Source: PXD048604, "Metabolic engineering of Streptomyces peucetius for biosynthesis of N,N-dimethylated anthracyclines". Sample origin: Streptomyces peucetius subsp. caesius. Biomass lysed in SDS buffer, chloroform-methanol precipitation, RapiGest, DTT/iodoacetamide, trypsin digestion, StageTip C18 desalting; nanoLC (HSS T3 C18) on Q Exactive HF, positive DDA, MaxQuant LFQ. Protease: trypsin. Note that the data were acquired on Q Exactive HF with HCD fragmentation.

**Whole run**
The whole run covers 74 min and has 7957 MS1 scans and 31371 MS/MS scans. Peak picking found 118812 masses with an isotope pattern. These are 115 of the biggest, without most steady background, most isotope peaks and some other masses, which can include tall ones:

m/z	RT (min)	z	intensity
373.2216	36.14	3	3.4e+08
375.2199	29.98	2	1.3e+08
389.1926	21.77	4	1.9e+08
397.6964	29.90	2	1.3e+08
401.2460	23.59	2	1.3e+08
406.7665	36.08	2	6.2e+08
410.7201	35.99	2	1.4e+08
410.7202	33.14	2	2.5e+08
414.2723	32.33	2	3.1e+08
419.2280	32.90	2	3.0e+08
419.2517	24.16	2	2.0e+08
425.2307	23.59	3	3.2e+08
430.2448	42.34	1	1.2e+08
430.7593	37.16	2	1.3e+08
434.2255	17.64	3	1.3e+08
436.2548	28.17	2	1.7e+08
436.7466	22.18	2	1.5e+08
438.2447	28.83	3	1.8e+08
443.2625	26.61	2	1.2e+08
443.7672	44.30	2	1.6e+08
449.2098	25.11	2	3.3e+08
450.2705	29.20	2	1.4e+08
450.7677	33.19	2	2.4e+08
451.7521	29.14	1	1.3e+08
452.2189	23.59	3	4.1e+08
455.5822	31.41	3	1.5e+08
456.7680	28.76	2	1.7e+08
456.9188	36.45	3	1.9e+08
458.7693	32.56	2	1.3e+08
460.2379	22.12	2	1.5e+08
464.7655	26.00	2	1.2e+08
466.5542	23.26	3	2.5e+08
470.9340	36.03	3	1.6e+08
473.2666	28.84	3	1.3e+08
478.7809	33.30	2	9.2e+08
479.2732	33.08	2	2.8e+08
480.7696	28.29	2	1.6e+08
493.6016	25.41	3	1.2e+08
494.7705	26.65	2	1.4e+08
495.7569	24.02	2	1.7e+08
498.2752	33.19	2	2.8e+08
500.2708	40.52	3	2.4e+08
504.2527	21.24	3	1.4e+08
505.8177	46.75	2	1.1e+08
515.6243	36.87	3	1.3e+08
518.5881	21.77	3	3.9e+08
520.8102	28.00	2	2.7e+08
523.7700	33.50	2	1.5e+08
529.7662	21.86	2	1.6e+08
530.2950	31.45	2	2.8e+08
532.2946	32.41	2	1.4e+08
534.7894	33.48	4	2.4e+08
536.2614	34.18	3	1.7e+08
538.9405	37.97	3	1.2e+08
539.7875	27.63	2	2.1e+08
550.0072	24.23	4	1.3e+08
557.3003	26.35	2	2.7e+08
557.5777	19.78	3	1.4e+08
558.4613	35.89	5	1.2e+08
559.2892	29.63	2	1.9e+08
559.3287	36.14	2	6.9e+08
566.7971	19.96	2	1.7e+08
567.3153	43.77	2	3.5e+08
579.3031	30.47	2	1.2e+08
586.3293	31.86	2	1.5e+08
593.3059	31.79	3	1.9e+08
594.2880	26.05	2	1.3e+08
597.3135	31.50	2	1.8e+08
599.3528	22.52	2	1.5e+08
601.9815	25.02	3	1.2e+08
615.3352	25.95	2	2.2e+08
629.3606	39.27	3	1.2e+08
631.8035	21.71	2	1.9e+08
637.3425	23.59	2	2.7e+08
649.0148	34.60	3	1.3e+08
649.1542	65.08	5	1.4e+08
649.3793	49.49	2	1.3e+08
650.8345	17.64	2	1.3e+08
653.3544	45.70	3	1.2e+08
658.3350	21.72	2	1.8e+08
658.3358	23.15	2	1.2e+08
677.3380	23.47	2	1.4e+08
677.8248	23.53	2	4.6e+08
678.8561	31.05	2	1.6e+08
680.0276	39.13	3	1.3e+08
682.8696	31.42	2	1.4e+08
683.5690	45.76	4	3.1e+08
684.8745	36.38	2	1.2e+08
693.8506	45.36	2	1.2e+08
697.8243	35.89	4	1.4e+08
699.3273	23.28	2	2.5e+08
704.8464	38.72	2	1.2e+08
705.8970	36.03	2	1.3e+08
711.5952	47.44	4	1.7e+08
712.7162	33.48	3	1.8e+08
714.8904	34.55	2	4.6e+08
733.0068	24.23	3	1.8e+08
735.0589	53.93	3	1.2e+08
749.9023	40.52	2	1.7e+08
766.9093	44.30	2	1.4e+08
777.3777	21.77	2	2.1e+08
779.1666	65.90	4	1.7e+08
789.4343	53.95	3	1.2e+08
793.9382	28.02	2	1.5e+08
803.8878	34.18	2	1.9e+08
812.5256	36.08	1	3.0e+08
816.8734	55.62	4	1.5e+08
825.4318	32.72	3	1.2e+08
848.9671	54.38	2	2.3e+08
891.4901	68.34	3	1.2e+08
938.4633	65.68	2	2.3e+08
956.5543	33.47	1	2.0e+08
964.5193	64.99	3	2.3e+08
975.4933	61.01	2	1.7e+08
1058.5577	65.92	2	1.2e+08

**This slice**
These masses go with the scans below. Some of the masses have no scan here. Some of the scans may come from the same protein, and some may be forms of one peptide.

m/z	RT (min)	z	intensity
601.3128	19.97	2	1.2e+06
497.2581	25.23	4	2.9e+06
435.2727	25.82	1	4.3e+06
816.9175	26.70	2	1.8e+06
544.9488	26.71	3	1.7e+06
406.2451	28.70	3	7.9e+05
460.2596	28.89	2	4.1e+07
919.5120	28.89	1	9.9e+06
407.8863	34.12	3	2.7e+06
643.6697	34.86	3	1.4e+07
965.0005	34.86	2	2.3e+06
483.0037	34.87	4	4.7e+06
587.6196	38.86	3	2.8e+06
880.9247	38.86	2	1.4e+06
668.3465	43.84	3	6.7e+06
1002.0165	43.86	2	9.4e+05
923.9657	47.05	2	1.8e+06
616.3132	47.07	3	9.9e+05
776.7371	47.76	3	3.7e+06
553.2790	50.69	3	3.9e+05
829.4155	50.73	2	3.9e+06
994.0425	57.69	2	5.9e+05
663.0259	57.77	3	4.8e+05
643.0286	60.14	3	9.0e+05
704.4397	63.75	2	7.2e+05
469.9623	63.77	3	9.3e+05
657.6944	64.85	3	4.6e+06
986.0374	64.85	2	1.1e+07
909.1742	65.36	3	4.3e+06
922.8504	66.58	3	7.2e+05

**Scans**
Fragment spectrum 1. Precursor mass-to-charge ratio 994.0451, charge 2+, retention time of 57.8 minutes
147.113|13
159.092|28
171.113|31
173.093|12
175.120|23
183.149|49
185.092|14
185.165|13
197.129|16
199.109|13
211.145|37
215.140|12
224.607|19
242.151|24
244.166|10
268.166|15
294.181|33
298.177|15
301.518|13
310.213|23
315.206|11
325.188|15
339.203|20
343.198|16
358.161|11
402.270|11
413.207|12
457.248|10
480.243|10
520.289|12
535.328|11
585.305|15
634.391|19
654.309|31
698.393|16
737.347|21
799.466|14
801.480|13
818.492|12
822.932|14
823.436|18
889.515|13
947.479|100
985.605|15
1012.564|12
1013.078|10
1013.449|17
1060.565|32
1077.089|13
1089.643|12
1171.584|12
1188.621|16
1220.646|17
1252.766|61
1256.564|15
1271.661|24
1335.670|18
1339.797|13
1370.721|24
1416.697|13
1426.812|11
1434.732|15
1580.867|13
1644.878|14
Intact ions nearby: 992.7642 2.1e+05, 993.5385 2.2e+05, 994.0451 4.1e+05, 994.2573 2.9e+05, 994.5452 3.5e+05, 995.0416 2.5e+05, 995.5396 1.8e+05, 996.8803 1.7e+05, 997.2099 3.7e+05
Fragment annotation: 147.113 y1, 171.113 b2, 242.151 b3, 268.166 int(PIG), 294.181 y2, 310.213 int(PIV), 315.206 a4, 325.188 b4-H2O, 339.203 int(QLP), 343.198 b4, 457.248 int(PIVM[Oxidation]), 480.243 y4, 535.328 b6-H2O, 585.305 int(PIVM[Oxidation]Q), 634.391 b7-H2O, 698.393 int(PIVM[Oxidation]QL), 737.347 y7, 822.932 y15^2, 823.436 y15^2+i, 947.479 y9, 1060.565 y10, 1171.584 y11-NH3, 1188.621 y11, 1271.661 y12-CH4SO, 1335.670 y12, 1416.697 y13-H2O, 1434.732 y13, 1580.867 y15-CH4SO, 1644.878 y15
Potential peptides: {"LGATPIVM[Oxidation]QLPIGAEADFK": "strong"}

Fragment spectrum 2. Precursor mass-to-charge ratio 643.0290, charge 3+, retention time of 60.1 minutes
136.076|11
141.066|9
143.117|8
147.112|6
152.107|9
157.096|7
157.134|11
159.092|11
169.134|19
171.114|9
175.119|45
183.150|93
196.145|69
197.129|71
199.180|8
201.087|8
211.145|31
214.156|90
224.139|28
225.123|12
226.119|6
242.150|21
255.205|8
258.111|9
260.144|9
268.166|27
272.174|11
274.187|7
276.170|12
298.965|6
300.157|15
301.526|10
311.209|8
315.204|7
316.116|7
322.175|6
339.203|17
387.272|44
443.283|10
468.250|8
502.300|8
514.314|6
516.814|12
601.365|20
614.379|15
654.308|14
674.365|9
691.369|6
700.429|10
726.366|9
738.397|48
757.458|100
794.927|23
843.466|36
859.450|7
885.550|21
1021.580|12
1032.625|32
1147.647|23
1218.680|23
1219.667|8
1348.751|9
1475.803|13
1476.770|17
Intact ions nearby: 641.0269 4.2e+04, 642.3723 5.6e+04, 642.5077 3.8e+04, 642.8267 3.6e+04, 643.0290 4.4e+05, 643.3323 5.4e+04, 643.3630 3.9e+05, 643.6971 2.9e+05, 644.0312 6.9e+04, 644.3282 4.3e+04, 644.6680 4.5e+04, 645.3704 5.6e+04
Fragment annotation: 143.117 int(IG-CO), 157.096 int(GV), 171.114 int(IG), 175.119 y1, 183.150 int(LP-CO), 201.087 int(AE), 211.145 int(LP), 214.156 a2, 224.139 b2-H2O, 225.123 b2-NH3, 242.150 b2, 258.111 int(GAE), 268.166 int(PIG), 274.187 y2, 276.170 int(FK), 311.209 a3, 316.116 int(EAD), 322.175 b3-NH3, 339.203 b3, 387.272 y3, 443.283 y8^2, 502.300 y4, 516.814 y9^2, 601.365 y5, 674.365 y12^2, 691.369 b7-H2O, 700.429 y6, 738.397 y14^2, 757.458 y7, 843.466 y16^2, 885.550 y8, 1032.625 y9, 1147.647 y10, 1218.680 y11, 1475.803 y14
Potential peptides: {"QLPIGAEADFKGVVDLVR": "very strong"}

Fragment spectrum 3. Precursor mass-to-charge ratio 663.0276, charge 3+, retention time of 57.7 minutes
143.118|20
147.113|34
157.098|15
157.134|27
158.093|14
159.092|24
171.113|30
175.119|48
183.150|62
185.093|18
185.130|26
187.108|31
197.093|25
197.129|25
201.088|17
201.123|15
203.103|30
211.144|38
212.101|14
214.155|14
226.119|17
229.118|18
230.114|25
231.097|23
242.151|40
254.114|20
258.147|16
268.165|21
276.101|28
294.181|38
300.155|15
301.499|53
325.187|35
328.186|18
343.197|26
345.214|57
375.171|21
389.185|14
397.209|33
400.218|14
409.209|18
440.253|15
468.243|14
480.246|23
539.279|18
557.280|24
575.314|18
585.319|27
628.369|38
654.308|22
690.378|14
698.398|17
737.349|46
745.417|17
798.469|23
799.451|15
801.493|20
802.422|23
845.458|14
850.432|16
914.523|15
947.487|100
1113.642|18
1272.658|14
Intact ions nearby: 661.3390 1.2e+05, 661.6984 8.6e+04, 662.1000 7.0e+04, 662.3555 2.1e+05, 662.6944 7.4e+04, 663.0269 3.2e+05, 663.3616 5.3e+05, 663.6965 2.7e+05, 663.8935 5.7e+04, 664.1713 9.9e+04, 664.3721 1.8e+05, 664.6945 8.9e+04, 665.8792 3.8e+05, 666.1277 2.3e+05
Same neutral mass as scan 1, in a different charge state and at about the same time. The peaks in common include that scan's b2, b3, b4, y1, y2, y4, y7 and y9.
Fragment annotation: 143.118 a2, 147.113 y1, 171.113 b2, 212.101 int(GAT-H2O), 214.155 a3, 230.114 int(GAT), 242.151 b3, 268.165 int(PIG), 294.181 y2, 325.187 b4-H2O, 343.197 b4, 375.171 int(VM[Oxidation]Q), 389.185 int(M[Oxidation]QL), 409.209 y3, 440.253 b5, 468.243 int(PIGAE), 480.246 y4, 737.349 y7, 850.432 y8, 947.487 y9
Potential peptides: {"LGATPIVM[Oxidation]QLPIGAEADFK": "very strong"}

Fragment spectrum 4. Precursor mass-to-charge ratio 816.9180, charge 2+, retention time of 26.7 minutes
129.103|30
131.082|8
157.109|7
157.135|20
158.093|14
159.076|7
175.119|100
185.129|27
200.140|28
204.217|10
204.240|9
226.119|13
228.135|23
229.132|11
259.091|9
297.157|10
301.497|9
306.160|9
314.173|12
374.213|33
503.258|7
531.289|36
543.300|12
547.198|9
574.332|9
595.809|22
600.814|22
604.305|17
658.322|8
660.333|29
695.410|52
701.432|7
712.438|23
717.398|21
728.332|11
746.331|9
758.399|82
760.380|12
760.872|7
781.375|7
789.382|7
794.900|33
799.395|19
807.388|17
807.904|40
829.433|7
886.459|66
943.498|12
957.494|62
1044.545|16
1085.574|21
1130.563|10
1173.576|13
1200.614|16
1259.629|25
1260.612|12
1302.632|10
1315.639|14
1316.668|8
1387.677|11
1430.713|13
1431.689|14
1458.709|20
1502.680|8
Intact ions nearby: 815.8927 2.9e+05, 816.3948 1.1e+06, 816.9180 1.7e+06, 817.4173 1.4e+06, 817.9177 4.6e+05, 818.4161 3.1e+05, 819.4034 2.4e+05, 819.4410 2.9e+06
Fragment annotation: 157.109 y1-H2O, 157.135 a2, 158.093 y1-NH3, 175.119 y1, 185.129 b2, 229.132 y2-NH3, 259.091 int(EE), 314.173 b3, 374.213 y3, 503.258 y4, 531.289 y9^2, 595.809 y10^2, 604.305 y5, 660.333 y11^2, 717.398 y6, 760.380 y13^2, 807.904 p-H2O^2, 943.498 y8-NH3, 1044.545 y9-NH3, 1130.563 b10, 1173.576 y10-NH3, 1259.629 b11, 1302.632 y11-NH3, 1387.677 b12, 1430.713 y12-H2O, 1431.689 y12-NH3, 1458.709 b13
Potential peptides: {"IAEEETSRLTEQAR": "very strong"}

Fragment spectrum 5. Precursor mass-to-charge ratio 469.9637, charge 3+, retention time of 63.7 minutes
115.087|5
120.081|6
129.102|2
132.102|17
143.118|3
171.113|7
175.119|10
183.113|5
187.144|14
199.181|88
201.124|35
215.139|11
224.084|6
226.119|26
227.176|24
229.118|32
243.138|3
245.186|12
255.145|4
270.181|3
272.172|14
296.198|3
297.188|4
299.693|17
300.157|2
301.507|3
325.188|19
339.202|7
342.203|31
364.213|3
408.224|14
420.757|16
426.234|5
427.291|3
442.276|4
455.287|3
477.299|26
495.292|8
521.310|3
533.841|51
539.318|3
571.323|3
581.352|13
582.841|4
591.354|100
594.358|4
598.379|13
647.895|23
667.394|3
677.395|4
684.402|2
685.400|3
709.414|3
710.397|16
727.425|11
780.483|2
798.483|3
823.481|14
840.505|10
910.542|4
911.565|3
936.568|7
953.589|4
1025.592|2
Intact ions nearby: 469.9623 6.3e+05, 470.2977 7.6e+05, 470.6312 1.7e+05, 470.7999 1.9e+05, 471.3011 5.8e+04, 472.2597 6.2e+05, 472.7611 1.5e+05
Fragment annotation: 143.118 int(GL-CO), 171.113 int(GL), 175.119 y1, 199.181 a2, 201.124 int(LD-CO), 227.176 b2, 229.118 int(LD), 255.145 y2-NH3, 272.172 y2, 299.693 y5^2, 300.157 int(LEG), 342.203 b3, 364.213 y6^2, 420.757 y7^2, 427.291 a4, 455.287 b4, 477.299 y8^2, 533.841 y9^2, 581.352 y5-NH3, 582.841 y10-NH3^2, 591.354 y10^2, 598.379 y5, 647.895 y11^2, 709.414 y6-H2O, 710.397 y6-NH3, 727.425 y6, 823.481 y7-NH3, 840.505 y7, 936.568 y8-NH3, 953.589 y8
Potential peptides: {"LLDILLEGLRPR": "very strong"}

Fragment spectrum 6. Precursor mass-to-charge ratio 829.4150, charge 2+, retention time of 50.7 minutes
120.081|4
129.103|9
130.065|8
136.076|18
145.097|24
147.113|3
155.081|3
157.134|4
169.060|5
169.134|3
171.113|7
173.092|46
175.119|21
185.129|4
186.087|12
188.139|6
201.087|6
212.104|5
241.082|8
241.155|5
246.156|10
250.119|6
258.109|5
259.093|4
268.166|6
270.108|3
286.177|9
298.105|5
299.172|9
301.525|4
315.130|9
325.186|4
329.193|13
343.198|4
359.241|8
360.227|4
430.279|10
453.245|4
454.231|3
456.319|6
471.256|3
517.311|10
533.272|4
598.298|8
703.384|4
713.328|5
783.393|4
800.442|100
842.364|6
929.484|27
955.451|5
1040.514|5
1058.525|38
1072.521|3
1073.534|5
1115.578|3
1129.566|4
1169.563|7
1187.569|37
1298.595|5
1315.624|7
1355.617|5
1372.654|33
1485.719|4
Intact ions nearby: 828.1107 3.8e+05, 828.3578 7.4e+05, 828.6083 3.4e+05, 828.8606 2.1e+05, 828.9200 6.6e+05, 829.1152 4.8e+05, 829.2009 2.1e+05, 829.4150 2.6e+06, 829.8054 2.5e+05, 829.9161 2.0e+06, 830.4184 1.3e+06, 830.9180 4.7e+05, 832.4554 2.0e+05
Fragment annotation: 145.097 a2, 155.081 b2-H2O, 157.134 int(AL-CO), 171.113 int(LG), 173.092 b2, 175.119 y1, 185.129 int(AL), 186.087 int(GQ), 241.082 int(EE-H2O), 246.156 y2, 258.109 int(QE), 259.093 int(EE), 268.166 b3-H2O, 286.177 b3, 299.172 int(LGQ), 315.130 int(GQE), 325.186 b4-H2O, 343.198 b4, 359.241 y3, 430.279 y4, 453.245 b5-H2O, 454.231 b5-NH3, 471.256 b5, 517.311 y5, 703.384 y6, 800.442 y7, 929.484 y8, 1040.514 y9-H2O, 1058.525 y9, 1169.563 y10-H2O, 1187.569 y10, 1298.595 y11-NH3, 1315.624 y11, 1355.617 y12-NH3, 1372.654 y12
Potential peptides: {"TALGQEEEPWSALAR": "very strong"}

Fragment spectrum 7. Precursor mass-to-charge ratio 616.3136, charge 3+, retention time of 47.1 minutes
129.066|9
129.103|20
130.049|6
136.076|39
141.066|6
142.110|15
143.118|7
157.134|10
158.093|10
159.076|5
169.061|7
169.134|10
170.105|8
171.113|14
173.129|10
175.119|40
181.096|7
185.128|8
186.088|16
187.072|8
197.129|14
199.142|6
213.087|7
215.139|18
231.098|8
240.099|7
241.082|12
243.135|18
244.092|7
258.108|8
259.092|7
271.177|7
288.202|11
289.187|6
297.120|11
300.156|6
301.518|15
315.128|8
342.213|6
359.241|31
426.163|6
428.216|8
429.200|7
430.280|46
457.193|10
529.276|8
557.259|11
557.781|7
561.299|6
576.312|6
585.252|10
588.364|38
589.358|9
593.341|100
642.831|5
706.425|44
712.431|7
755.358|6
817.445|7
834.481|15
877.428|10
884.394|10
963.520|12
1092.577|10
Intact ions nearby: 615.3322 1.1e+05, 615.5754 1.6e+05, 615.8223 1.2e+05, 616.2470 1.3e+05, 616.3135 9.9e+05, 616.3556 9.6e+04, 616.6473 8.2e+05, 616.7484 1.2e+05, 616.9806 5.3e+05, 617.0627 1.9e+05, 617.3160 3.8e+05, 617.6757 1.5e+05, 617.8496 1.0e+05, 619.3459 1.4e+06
Fragment annotation: 136.076 imm Y, 157.134 int(AI-CO), 158.093 y1-NH3, 159.076 int(EG-CO), 169.061 int(EG-H2O), 175.119 y1, 185.128 int(AI), 186.088 int(GQ), 187.072 int(EG), 213.087 int(TE-H2O), 215.139 a2, 231.098 int(TE), 240.099 int(QE-H2O), 241.082 int(EE-H2O), 243.135 b2, 258.108 int(QE), 259.092 int(EE), 271.177 y2-NH3, 288.202 y2, 297.120 int(EGQ-H2O), 300.156 b3, 315.128 int(EGQ), 342.213 y3-NH3, 359.241 y3, 428.216 b4, 430.280 y4, 457.193 int(EPTE), 557.259 b5, 576.312 y5-NH3, 585.252 int(PTEEQ), 593.341 y5, 706.425 y6, 755.358 b7, 834.481 y7, 884.394 b8, 963.520 y8, 1092.577 y9
Potential peptides: {"LEGQEPTEEQLYAAIR": "very strong"}

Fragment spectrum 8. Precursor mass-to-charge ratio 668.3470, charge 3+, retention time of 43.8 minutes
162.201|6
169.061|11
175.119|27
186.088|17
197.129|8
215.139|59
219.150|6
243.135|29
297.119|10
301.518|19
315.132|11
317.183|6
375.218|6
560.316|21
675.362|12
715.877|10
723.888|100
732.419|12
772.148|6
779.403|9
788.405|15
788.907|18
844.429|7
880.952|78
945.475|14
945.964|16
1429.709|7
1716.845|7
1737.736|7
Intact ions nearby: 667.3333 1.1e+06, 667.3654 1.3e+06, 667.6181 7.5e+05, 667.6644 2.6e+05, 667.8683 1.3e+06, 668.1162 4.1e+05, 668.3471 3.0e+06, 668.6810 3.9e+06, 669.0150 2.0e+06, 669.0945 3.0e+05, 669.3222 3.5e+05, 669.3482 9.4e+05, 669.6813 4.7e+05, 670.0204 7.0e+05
Fragment annotation: 175.119 y1, 186.088 int(GQ), 215.139 a2, 243.135 b2, 297.119 int(EGQ-H2O), 315.132 int(EGQ), 560.316 y9^2, 675.362 y11^2, 723.888 y12^2, 732.419 y6-NH3, 779.403 y13-H2O^2, 788.405 y13^2, 788.907 y13^2+i, 880.952 y15^2, 945.475 y16^2
Potential peptides: {"LEGQEPTEEQLYAAIRR": "very strong"}

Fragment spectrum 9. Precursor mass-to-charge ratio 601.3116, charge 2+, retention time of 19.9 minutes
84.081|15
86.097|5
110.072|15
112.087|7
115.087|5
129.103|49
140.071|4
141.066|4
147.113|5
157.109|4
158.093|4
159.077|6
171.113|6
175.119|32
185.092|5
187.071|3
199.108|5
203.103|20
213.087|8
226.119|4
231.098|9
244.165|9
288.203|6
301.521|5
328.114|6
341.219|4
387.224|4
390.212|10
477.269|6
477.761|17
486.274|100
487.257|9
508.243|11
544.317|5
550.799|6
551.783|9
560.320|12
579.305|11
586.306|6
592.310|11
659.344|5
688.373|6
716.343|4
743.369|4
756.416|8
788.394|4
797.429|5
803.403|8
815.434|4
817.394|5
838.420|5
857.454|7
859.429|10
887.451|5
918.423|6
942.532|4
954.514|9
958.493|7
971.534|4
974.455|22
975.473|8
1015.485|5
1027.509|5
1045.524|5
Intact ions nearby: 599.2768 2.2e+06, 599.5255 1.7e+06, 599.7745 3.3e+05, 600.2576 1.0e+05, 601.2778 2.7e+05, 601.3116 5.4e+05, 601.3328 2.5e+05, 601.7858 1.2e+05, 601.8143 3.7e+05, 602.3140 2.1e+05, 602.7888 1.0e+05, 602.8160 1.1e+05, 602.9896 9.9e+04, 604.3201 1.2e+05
Fragment annotation: 86.097 imm L/I, 110.072 imm H, 112.087 imm R-NH3, 157.109 y1-H2O, 158.093 y1-NH3, 175.119 y1, 486.274 b4, 487.257 y8^2, 592.310 p-H2O^2, 716.343 y6, 743.369 b7, 817.394 y7, 1027.509 b9
Potential peptides: {"LDRTGAEFHR": "strong"}
Likely also present: ADPDDQGIASGR (2+), giving 187.071 b2, 390.212 y4, 560.320 y6, 688.373 y7, 803.403 y8, 918.423 y9, 1015.485 y10

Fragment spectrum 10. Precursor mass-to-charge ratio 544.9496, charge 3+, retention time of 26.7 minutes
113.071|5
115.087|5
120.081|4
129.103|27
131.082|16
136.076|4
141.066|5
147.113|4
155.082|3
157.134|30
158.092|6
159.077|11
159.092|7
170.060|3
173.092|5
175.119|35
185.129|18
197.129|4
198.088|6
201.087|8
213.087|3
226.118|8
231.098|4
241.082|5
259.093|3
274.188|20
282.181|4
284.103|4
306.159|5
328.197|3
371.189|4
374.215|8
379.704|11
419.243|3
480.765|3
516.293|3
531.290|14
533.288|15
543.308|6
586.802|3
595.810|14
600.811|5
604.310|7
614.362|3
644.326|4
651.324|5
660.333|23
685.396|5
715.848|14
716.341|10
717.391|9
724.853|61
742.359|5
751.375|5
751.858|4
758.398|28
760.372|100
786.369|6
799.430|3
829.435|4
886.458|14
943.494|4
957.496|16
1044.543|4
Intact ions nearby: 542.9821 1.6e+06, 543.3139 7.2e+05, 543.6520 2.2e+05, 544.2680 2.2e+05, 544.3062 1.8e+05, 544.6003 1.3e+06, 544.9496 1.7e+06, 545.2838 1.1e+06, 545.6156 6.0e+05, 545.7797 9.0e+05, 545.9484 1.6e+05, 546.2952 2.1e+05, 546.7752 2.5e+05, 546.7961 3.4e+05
The same neutral mass as scan 4, at another charge and at about the same time. Shared peaks include that scan's y1, y3, y5, y6, y9^2, y10^2, y11^2 and y13^2.
Fragment annotation: 157.134 a2, 158.092 y1-NH3, 173.092 int(AE-CO), 175.119 y1, 185.129 b2, 201.087 int(AE), 213.087 int(ET-H2O), 231.098 int(ET), 241.082 int(EE-H2O), 259.093 int(EE), 374.215 y3, 480.765 y8^2, 531.290 y9^2, 586.802 y10-H2O^2, 595.810 y10^2, 604.310 y5, 651.324 y11-H2O^2, 660.333 y11^2, 715.848 y12-H2O^2, 716.341 y12-NH3^2, 717.391 y6, 724.853 y12^2, 751.858 y13-NH3^2, 760.372 y13^2, 943.494 y8-NH3, 1044.543 y9-NH3
Potential peptides: {"IAEEETSRLTEQAR": "strong"}

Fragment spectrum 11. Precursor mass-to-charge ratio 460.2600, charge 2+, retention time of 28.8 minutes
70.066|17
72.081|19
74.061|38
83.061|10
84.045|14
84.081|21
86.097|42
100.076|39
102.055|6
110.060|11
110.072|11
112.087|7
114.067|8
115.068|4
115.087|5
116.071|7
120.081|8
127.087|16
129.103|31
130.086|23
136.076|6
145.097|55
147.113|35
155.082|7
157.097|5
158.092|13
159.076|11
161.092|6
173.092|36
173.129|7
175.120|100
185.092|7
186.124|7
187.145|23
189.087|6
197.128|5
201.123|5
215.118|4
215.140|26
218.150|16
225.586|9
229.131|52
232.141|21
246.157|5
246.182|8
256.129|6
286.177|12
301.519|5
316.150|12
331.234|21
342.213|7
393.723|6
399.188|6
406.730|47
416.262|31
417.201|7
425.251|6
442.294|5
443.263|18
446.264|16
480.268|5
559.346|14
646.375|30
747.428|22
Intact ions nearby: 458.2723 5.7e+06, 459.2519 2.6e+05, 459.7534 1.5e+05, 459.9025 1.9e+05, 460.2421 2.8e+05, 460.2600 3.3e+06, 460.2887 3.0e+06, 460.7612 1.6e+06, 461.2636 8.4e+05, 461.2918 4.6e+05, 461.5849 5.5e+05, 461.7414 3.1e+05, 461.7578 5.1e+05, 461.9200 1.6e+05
Fragment annotation: 74.061 imm T, 84.081 imm K-NH3, 86.097 imm L/I, 129.103 y1-H2O, 130.086 y1-NH3, 145.097 a2, 147.113 y1, 155.082 b2-H2O, 173.092 b2, 201.123 y2-NH3, 218.150 y2, 256.129 b3-H2O, 316.150 int(SLD), 331.234 y3, 417.201 int(TSLD), 446.264 y4, 559.346 y5, 646.375 y6, 747.428 y7
Potential peptides: {"ATTSLDLAK": "very strong"}

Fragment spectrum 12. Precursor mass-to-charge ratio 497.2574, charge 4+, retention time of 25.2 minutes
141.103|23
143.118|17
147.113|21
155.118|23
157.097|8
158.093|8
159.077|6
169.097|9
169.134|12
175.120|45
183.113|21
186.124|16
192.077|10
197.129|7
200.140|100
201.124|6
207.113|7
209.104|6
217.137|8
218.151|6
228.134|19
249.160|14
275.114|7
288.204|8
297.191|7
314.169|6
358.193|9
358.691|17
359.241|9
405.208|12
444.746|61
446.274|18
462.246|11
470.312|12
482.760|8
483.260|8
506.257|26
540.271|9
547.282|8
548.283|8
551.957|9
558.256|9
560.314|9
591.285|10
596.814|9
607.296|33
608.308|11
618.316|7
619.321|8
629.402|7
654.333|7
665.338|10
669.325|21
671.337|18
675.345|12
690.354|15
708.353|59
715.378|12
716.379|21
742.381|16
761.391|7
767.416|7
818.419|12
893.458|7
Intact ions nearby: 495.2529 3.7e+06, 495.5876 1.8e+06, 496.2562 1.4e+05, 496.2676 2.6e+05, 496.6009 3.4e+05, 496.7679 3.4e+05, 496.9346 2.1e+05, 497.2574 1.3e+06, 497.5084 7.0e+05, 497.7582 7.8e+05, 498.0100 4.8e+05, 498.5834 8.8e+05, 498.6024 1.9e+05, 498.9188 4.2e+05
Fragment annotation: 158.093 y1-NH3, 175.120 y1, 405.208 y3, 482.760 y9^2, 483.260 y9^2+i, 506.257 y4, 540.271 y10^2, 547.282 b10^2, 596.814 y11^2, 607.296 y5, 665.338 y12^2, 690.354 b13^2, 708.353 y6, 893.458 y8
Potential peptides: {"[Carbamidomethyl]-NIGIMAHIDAGKTTTTER": "very weak", "NIGIM[Carbamidomethyl]AHIDAGKTTTTER": "very weak", "NIGIMAH[Carbamidomethyl]IDAGKTTTTER": "very weak"}
The peaks do not settle the modification site.

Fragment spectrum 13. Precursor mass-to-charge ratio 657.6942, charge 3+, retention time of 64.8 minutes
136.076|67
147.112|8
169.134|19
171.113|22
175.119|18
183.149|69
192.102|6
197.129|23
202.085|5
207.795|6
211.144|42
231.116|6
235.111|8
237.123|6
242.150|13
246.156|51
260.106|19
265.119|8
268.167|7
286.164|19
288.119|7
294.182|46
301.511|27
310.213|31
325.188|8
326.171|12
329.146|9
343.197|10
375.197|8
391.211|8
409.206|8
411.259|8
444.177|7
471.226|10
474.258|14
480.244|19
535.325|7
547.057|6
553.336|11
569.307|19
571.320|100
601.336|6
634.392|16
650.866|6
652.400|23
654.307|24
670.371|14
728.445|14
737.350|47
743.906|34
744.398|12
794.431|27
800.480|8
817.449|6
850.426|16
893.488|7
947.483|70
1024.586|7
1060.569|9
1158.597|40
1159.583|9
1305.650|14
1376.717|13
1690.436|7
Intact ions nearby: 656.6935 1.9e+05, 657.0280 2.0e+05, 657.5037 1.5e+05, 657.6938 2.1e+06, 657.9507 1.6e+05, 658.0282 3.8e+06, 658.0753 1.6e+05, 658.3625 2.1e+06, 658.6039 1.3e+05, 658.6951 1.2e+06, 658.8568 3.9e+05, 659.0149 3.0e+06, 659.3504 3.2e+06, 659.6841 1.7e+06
Relative to scan 3, the neutral mass is about 16.00 Da lighter. Shared peaks include scan 3's b4, y1, y2, y3, y4, y7, y8 and y9.
Fragment annotation: 147.112 y1, 171.113 b2, 242.150 b3, 268.167 int(PIG), 294.182 y2, 310.213 int(PIV), 325.188 b4-H2O, 329.146 int(GAEA), 343.197 b4, 409.206 y3, 411.259 int(TPIV), 480.244 y4, 535.325 b6-H2O, 553.336 b6, 569.307 int(PIVMQ), 634.392 b7-H2O, 652.400 b7, 737.350 y7, 850.426 y8, 893.488 b9-H2O, 947.483 y9, 1024.586 b10, 1060.569 y10
Potential peptides: {"LGATPIVMQLPIGAEADFK": "very strong"}

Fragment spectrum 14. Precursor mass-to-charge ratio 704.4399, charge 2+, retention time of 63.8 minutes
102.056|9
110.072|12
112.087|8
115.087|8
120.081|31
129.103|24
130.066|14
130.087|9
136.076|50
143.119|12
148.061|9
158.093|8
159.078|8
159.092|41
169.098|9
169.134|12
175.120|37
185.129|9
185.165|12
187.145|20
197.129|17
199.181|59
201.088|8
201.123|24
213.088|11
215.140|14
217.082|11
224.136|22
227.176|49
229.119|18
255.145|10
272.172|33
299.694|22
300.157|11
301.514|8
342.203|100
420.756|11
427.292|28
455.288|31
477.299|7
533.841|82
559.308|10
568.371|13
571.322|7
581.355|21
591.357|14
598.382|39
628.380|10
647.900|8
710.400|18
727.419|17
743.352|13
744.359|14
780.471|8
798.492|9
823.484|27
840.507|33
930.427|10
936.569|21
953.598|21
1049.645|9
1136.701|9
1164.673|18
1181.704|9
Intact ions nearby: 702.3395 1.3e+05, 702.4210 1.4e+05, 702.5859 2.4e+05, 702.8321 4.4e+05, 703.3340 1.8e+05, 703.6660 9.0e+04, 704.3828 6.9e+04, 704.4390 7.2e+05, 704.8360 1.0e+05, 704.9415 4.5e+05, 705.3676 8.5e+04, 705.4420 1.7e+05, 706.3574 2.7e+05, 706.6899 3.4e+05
Same neutral mass as scan 5, at another charge and at about the same time. The peaks in common include that scan's y6, y7, y7^2, y8, y8^2, y9^2, y10^2 and y11^2.
Fragment annotation: 102.056 imm E, 112.087 imm R-NH3, 158.093 y1-NH3, 175.120 y1, 199.181 a2, 201.123 int(LD-CO), 227.176 b2, 229.119 int(LD), 255.145 y2-NH3, 272.172 y2, 300.157 int(LEG), 342.203 b3, 420.756 y7^2, 427.292 a4, 455.288 b4, 477.299 y8^2, 533.841 y9^2, 568.371 b5, 581.355 y5-NH3, 591.357 y10^2, 598.382 y5, 647.900 y11^2, 710.400 y6-NH3, 727.419 y6, 823.484 y7-NH3, 840.507 y7, 936.569 y8-NH3, 953.598 y8, 1049.645 y9-NH3, 1136.701 b10, 1164.673 y10-NH3, 1181.704 y10
Potential peptides: {"LLDILLEGLRPR": "very strong"}

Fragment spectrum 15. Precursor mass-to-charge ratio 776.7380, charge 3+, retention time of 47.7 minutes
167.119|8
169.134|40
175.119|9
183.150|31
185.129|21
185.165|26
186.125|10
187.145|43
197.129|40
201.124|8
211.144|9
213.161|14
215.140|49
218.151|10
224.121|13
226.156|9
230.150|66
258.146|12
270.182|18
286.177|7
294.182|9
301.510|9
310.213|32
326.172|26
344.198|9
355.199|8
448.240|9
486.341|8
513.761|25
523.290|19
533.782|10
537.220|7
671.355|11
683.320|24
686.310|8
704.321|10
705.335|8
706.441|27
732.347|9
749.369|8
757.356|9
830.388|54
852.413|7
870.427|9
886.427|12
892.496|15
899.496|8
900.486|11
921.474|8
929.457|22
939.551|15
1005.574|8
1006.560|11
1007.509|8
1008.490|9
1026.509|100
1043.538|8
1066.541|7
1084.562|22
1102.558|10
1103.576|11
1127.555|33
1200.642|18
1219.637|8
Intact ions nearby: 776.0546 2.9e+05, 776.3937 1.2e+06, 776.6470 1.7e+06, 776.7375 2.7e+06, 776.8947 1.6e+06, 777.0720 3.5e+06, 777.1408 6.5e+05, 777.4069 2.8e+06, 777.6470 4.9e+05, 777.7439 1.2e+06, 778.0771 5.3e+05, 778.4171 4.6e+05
Fragment annotation: 185.129 int(IA), 186.125 int(GK), 187.145 a2, 197.129 b2-H2O, 201.124 int(TV), 215.140 b2, 286.177 int(TIA), 294.182 y2, 310.213 b3-H2O, 344.198 int(PVF), 513.761 y9^2, 523.290 y5, 683.320 y6, 830.388 y7, 900.486 b10, 929.457 y8, 1026.509 y9, 1084.562 b12-H2O, 1127.555 y10
Potential peptides: {"ITIASGKGGDTTVTPVFC[Carbamidomethyl]GTAFK": "strong"}

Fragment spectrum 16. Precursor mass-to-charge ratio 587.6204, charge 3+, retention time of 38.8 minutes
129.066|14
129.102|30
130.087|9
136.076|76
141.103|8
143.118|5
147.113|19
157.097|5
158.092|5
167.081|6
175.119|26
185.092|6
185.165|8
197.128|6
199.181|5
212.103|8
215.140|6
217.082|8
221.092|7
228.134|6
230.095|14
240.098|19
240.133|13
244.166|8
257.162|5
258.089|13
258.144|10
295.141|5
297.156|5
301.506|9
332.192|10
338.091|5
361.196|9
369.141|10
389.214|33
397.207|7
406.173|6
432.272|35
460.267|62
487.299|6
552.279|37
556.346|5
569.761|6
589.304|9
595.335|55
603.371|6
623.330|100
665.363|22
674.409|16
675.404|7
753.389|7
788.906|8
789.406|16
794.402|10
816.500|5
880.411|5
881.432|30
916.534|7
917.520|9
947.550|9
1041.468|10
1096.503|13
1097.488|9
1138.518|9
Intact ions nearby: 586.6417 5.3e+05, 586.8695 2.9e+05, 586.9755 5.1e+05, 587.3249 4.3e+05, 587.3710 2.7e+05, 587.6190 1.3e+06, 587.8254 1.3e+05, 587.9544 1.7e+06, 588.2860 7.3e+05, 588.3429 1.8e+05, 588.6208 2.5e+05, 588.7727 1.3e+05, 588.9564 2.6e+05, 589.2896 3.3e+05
Fragment annotation: 129.102 y1-H2O, 130.087 y1-NH3, 136.076 imm Y, 147.113 y1, 217.082 int(SE), 221.092 int(YG), 230.095 int(PC[Carbamidomethyl]-CO), 257.162 y2-H2O, 258.089 int(PC[Carbamidomethyl]), 258.144 y2-NH3, 332.192 y3, 361.196 b3, 389.214 y4, 406.173 int(YGGQ), 432.272 a4, 460.267 b4, 552.279 y5, 569.761 y10^2, 595.335 a5, 623.330 b5, 665.363 y6, 794.402 y7, 880.411 b7, 881.432 y8, 1041.468 y9, 1138.518 y10
Potential peptides: {"RGFVYPC[Carbamidomethyl]SEIYGGQK": "very strong"}

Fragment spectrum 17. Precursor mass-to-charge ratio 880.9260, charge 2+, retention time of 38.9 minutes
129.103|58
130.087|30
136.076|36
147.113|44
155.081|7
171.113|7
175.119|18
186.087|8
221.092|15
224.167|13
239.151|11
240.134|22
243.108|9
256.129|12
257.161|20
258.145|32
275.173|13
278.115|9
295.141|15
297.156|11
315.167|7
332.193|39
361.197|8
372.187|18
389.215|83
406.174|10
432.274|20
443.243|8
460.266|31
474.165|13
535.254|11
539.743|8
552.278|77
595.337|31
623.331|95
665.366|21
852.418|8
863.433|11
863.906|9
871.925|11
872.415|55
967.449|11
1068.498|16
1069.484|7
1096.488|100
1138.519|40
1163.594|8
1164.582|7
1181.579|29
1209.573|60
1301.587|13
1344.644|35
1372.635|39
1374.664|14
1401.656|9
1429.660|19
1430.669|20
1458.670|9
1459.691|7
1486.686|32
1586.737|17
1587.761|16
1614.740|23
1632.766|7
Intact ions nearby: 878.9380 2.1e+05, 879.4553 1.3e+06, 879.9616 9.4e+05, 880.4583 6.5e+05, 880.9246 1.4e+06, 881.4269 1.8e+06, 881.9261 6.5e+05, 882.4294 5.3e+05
The same neutral mass as scan 16, in a different charge state and at about the same time. Shared peaks include that scan's b4, b5, y1, y3, y4, y5, y6 and y10.
Fragment annotation: 129.103 y1-H2O, 130.087 y1-NH3, 136.076 imm Y, 147.113 y1, 186.087 int(GQ), 221.092 int(YG), 243.108 int(GGQ), 257.161 y2-H2O, 258.145 y2-NH3, 275.173 y2, 278.115 int(YGG), 315.167 y3-NH3, 332.193 y3, 361.197 b3, 372.187 y4-NH3, 389.215 y4, 406.174 int(YGGQ), 432.274 a4, 443.243 b4-NH3, 460.266 b4, 474.165 int(PC[Carbamidomethyl]SE), 535.254 y5-NH3, 539.743 b9-H2O^2, 552.278 y5, 595.337 a5, 623.331 b5, 665.366 y6, 863.433 y8-H2O, 871.925 p-H2O^2, 872.415 p-NH3^2, 967.449 b8, 1068.498 a9, 1096.488 b9, 1138.519 y10, 1181.579 a10, 1209.573 b10, 1301.587 y11, 1344.644 a11, 1372.635 b11, 1401.656 a12, 1429.660 b12, 1430.669 b12+i, 1486.686 b13, 1586.737 y14-H2O, 1614.740 b14
Potential peptides: {"RGFVYPC[Carbamidomethyl]SEIYGGQK": "very strong"}

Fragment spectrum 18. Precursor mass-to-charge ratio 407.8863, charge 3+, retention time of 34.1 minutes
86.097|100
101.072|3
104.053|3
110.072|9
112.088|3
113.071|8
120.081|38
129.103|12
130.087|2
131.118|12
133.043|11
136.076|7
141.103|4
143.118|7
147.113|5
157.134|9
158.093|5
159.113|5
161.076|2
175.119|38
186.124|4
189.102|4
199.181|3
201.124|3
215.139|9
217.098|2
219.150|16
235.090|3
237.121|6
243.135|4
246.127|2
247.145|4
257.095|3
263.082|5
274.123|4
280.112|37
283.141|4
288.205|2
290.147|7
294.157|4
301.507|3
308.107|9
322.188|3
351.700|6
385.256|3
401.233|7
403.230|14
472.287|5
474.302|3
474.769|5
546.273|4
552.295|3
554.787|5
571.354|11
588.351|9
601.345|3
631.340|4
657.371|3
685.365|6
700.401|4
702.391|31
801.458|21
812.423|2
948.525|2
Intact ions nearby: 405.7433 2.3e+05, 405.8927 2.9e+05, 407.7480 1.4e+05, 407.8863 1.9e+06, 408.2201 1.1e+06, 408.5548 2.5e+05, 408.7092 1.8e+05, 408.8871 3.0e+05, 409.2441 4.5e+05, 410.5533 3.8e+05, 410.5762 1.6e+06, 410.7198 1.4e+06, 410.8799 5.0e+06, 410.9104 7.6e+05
Fragment annotation: 86.097 imm L/I, 112.088 imm R-NH3, 120.081 imm F, 133.043 imm C(cam), 158.093 y1-NH3, 175.119 y1, 219.150 int(FV-CO), 246.127 a2, 247.145 int(FV), 274.123 b2, 280.112 int(C[Carbamidomethyl]F-CO), 290.147 y2, 308.107 int(C[Carbamidomethyl]F), 351.700 y5^2, 401.233 y6^2, 403.230 y3, 474.769 y7^2, 546.273 y8-NH3^2, 554.787 y8^2, 588.351 y4, 685.365 y5-NH3, 702.391 y5, 801.458 y6, 948.525 y7
Potential peptides: {"IC[Carbamidomethyl]FVNK[Carbamidomethyl]LDR": "strong"}

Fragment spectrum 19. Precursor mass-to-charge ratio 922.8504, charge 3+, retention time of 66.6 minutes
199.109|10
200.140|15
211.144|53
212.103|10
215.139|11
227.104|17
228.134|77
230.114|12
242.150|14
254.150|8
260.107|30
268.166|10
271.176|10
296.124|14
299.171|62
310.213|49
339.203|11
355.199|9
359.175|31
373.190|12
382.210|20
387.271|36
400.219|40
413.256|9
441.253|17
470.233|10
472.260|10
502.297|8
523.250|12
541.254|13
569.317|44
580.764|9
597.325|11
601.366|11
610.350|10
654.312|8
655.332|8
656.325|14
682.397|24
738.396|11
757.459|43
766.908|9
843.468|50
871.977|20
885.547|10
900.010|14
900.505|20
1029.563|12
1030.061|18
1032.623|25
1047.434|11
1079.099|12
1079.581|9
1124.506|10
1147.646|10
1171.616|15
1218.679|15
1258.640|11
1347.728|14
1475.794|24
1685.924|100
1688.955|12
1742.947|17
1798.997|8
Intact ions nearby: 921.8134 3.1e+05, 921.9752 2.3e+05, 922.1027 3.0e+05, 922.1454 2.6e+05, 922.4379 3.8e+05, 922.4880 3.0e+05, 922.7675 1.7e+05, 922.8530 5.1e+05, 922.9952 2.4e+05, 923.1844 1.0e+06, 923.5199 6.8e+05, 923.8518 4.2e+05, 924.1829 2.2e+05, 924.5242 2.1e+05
Against scan 2, the neutral mass is about 839.46 Da heavier. Recurring here: scan 2's y7, y8, y9, y10, y11, y14, y14^2 and y16^2.
Fragment annotation: 199.109 int(TP), 200.140 a2, 211.144 int(PI), 212.103 int(GAT-H2O), 228.134 b2, 230.114 int(GAT), 242.150 int(QL), 260.107 int(MQ), 268.166 int(PIG), 271.176 a3, 299.171 b3, 310.213 int(PIV), 339.203 int(QLP), 359.175 int(VMQ), 373.190 int(MQL), 382.210 b4-H2O, 387.271 y3, 400.219 b4, 441.253 int(PIVM), 472.260 int(IVMQ), 502.297 y4, 601.366 y5, 610.350 b6, 682.397 int(PIVMQL), 738.396 y14^2, 757.459 y7, 843.468 y16^2, 885.547 y8, 900.010 y17^2, 900.505 y17^2+i, 1029.563 y19^2, 1030.061 y19^2+i, 1032.623 y9, 1079.099 y20^2, 1147.646 y10, 1218.679 y11, 1347.728 y12, 1475.794 y14, 1685.924 y16, 1798.997 y17
Potential peptides: {"[Carbamidomethyl]-LGATPIVMQLPIGAEADFKGVVDLVR": "moderate"}

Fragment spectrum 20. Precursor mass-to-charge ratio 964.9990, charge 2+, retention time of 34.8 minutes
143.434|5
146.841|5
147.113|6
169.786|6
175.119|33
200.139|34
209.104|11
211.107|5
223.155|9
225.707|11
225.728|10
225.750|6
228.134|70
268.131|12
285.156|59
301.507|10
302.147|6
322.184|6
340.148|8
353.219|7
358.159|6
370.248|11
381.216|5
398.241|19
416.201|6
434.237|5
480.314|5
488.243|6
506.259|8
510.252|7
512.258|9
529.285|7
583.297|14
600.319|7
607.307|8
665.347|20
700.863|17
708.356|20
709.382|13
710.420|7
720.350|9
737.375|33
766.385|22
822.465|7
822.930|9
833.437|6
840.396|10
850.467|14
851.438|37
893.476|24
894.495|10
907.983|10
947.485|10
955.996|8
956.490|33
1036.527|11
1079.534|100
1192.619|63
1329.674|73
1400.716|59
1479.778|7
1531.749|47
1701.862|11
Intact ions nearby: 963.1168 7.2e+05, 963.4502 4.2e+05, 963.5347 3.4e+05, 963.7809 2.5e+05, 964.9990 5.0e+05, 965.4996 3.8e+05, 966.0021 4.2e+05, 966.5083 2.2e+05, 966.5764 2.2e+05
Fragment annotation: 175.119 y1, 200.139 a2, 209.104 int(AH), 211.107 b2-NH3, 228.134 b2, 268.131 b3-NH3, 285.156 b3, 370.248 a4, 381.216 b4-NH3, 398.241 b4, 488.243 y4-H2O, 506.259 y4, 510.252 b10-NH3^2, 512.258 b5-NH3, 529.285 b5, 583.297 b6-NH3, 600.319 b6, 607.307 y5, 665.347 y12^2, 700.863 y13^2, 708.356 y6, 709.382 a7, 720.350 b7-NH3, 737.375 b7, 766.385 y14^2, 822.465 a8, 822.930 y15^2, 833.437 b8-NH3, 850.467 b8, 851.438 y16^2, 893.476 y8, 907.983 y17^2, 947.485 b9-H2O, 955.996 p-H2O^2, 956.490 p-NH3^2, 1036.527 b10, 1079.534 y10, 1192.619 y11, 1329.674 y12, 1400.716 y13, 1531.749 y14, 1701.862 y16
Potential peptides: {"NIGIMAHIDAGKTTTTER": "very strong"}

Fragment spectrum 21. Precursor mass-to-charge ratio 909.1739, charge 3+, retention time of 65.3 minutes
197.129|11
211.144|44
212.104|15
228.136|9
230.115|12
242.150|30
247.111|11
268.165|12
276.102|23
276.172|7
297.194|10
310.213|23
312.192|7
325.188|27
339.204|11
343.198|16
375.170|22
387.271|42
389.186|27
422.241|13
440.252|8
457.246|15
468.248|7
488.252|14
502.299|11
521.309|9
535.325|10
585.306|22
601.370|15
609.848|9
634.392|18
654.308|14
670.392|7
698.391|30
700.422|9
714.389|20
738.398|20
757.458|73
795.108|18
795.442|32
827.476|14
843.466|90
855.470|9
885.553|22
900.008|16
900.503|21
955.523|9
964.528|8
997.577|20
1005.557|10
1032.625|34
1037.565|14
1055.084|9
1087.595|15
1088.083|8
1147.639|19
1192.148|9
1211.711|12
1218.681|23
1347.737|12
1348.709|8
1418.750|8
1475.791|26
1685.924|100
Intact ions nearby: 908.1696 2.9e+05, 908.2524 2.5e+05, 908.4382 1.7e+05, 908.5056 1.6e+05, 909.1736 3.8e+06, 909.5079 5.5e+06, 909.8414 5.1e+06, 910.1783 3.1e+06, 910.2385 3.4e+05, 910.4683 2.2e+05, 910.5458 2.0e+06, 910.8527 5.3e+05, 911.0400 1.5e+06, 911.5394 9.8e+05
Against scan 1, this peptide measures about 738.42 Da heavier. Shared peaks include scan 1's b3 and b4. Moved by the same mass: that scan's y1 to 885.553 (y8 here), y2 to 1032.625 (y9 here), y4 to 1218.681 (y11 here), y7 to 1475.791 (y14 here), y9 to 1685.924 (y16 here).
Fragment annotation: 211.144 int(PI), 212.104 int(GAT-H2O), 230.115 int(GAT), 242.150 b3, 247.111 int(VM[Oxidation]), 268.165 int(PIG), 276.102 int(M[Oxidation]Q), 276.172 int(FK), 310.213 int(PIV), 312.192 int(TPI), 325.188 b4-H2O, 339.204 int(QLP), 343.198 b4, 375.170 int(VM[Oxidation]Q), 387.271 y3, 389.186 int(M[Oxidation]QL), 422.241 b5-H2O, 440.252 b5, 457.246 int(PIVM[Oxidation]), 468.248 int(PIGAE), 488.252 int(IVM[Oxidation]Q), 502.299 y4, 535.325 b6-H2O, 585.306 int(PIVM[Oxidation]Q), 601.370 y5, 609.848 y11^2, 634.392 b7-H2O, 698.391 int(PIVM[Oxidation]QL), 738.398 y14^2, 757.458 y7, 843.466 y16^2, 885.553 y8, 900.008 y17^2, 900.503 y17^2+i, 955.523 y18-NH3^2, 1005.557 y19-CH4SO^2, 1032.625 y9, 1037.565 y19^2, 1147.639 y10, 1192.148 y22^2, 1218.681 y11, 1347.737 y12, 1418.750 y13, 1475.791 y14, 1685.924 y16
Potential peptides: {"LGATPIVM[Oxidation]QLPIGAEADFKGVVDLVR": "very strong"}

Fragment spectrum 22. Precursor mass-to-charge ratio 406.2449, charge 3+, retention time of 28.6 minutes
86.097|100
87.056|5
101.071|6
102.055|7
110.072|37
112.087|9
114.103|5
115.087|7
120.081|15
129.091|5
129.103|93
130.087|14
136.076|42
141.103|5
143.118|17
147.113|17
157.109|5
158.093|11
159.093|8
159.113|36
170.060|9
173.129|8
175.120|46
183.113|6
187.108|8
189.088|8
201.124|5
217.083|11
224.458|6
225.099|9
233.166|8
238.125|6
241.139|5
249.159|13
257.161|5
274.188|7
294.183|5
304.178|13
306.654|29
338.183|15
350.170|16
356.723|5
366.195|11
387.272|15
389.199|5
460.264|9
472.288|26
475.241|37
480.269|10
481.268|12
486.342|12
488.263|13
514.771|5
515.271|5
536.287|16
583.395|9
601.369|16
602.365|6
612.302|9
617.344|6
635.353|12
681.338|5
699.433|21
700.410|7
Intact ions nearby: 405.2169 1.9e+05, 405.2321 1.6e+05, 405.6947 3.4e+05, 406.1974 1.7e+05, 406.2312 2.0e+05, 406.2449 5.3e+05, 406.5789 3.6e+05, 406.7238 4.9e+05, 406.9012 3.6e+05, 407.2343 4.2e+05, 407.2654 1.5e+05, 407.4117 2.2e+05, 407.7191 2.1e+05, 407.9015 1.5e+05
Fragment annotation: 86.097 imm L/I, 112.087 imm R-NH3, 120.081 imm F, 157.109 y1-H2O, 158.093 y1-NH3, 175.120 y1, 257.161 y2-NH3, 274.188 y2, 304.178 b2, 356.723 y6-NH3^2, 366.195 b6^2, 387.272 y3, 486.342 y4, 488.263 b4, 601.369 y5
Potential peptides: {"RFPSKDVLVR": "very strong"}

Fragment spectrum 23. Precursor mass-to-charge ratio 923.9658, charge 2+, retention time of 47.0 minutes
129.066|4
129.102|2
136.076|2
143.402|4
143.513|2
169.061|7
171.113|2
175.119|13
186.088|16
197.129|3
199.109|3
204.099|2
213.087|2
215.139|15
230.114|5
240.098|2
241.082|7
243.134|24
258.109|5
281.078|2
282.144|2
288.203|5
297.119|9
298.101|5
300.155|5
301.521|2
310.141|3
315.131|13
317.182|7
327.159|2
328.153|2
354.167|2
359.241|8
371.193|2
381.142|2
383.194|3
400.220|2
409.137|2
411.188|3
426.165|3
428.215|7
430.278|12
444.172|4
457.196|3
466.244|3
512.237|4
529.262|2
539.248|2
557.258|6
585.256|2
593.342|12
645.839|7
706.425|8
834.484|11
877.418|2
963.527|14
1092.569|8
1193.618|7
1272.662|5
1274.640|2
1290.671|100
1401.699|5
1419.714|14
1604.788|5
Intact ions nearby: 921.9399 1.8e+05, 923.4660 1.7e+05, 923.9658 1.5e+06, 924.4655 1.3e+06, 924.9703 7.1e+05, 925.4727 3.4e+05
Same neutral mass as scan 7, at another charge and at about the same time. The peaks in common include scan 7's y2, y3, y4, y5, y6, y7, y8 and y9.
Fragment annotation: 136.076 imm Y, 171.113 int(PT-CO), 175.119 y1, 186.088 int(GQ), 199.109 int(PT), 215.139 a2, 230.114 int(QE-CO), 240.098 int(QE-H2O), 243.134 b2, 258.109 int(QE), 282.144 b3-H2O, 288.203 y2, 297.119 int(EGQ-H2O), 300.155 b3, 310.141 int(EPT-H2O), 315.131 int(EGQ), 328.153 int(EPT), 359.241 y3, 371.193 int(EQL), 400.220 a4, 411.188 b4-NH3, 428.215 b4, 430.278 y4, 444.172 int(EGQE), 457.196 int(EPTE), 529.262 a5, 539.248 b5-H2O, 557.258 b5, 585.256 int(PTEEQ), 593.342 y5, 645.839 y11^2, 706.425 y6, 834.484 y7, 963.527 y8, 1092.569 y9, 1193.618 y10, 1272.662 y11-H2O, 1290.671 y11, 1401.699 y12-H2O, 1419.714 y12, 1604.788 y14
Potential peptides: {"LEGQEPTEEQLYAAIR": "very strong"}

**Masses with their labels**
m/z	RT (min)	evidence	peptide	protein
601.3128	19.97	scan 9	LDRTGAEFHR	fusA
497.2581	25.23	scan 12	[Carbamidomethyl]-NIGIMAHIDAGKTTTTER (only a guess)	fusA, if the peptide is right
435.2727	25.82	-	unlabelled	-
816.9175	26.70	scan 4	IAEEETSRLTEQAR	TetR/AcrR family transcriptional regulator (A0ABY6IHS4)
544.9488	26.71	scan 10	IAEEETSRLTEQAR	TetR/AcrR family transcriptional regulator (A0ABY6IHS4)
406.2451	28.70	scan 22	RFPSKDVLVR	TetR/AcrR family transcriptional regulator (A0ABY6IHS4)
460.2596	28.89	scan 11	ATTSLDLAK	fusA
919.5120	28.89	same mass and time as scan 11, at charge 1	ATTSLDLAK	fusA
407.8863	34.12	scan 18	IC[Carbamidomethyl]FVNK[Carbamidomethyl]LDR	fusA
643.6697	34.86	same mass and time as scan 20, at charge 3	NIGIMAHIDAGKTTTTER	fusA
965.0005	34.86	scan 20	NIGIMAHIDAGKTTTTER	fusA
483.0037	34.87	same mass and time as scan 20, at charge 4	NIGIMAHIDAGKTTTTER	fusA
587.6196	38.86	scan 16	RGFVYPC[Carbamidomethyl]SEIYGGQK	-
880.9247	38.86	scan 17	RGFVYPC[Carbamidomethyl]SEIYGGQK	-
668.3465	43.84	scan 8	LEGQEPTEEQLYAAIRR	fusA
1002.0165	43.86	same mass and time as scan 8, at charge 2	LEGQEPTEEQLYAAIRR	fusA
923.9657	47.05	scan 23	LEGQEPTEEQLYAAIR	fusA
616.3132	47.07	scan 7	LEGQEPTEEQLYAAIR	fusA
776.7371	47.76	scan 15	ITIASGKGGDTTVTPVFC[Carbamidomethyl]GTAFK	fusA
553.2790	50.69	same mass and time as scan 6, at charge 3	TALGQEEEPWSALAR	TetR/AcrR family transcriptional regulator (A0ABY6IHS4)
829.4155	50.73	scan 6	TALGQEEEPWSALAR	TetR/AcrR family transcriptional regulator (A0ABY6IHS4)
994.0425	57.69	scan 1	LGATPIVM[Oxidation]QLPIGAEADFK	fusA
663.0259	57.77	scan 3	LGATPIVM[Oxidation]QLPIGAEADFK	fusA
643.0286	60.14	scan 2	QLPIGAEADFKGVVDLVR	fusA
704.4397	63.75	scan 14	LLDILLEGLRPR	TetR/AcrR family transcriptional regulator (A0ABY6IHS4)
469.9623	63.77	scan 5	LLDILLEGLRPR	TetR/AcrR family transcriptional regulator (A0ABY6IHS4)
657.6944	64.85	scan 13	LGATPIVMQLPIGAEADFK	fusA
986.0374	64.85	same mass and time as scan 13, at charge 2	LGATPIVMQLPIGAEADFK	fusA
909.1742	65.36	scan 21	LGATPIVM[Oxidation]QLPIGAEADFKGVVDLVR	fusA
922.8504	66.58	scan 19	[Carbamidomethyl]-LGATPIVMQLPIGAEADFKGVVDLVR (uncertain)	fusA, if the peptide is right

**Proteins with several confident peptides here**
- Scans 1, 2, 3, 7, 8, 9, 11, 13, 15, 18, 20, 21 and 23: 10 peptides of Elongation factor G (fusA, A0ABY6IAE1). These scans cover residues 2-10, 13-30, 136-151, 160-185 and 237-276 of its 708 residues. Scans 12 and 19 may belong here too.
- Scans 4, 5, 6, 10, 14 and 22: 4 peptides of TetR/AcrR family transcriptional regulator (OGH68_17250, A0ABY6IHS4). These scans cover residues 81-90, 92-120 and 245-256 of its 258 residues.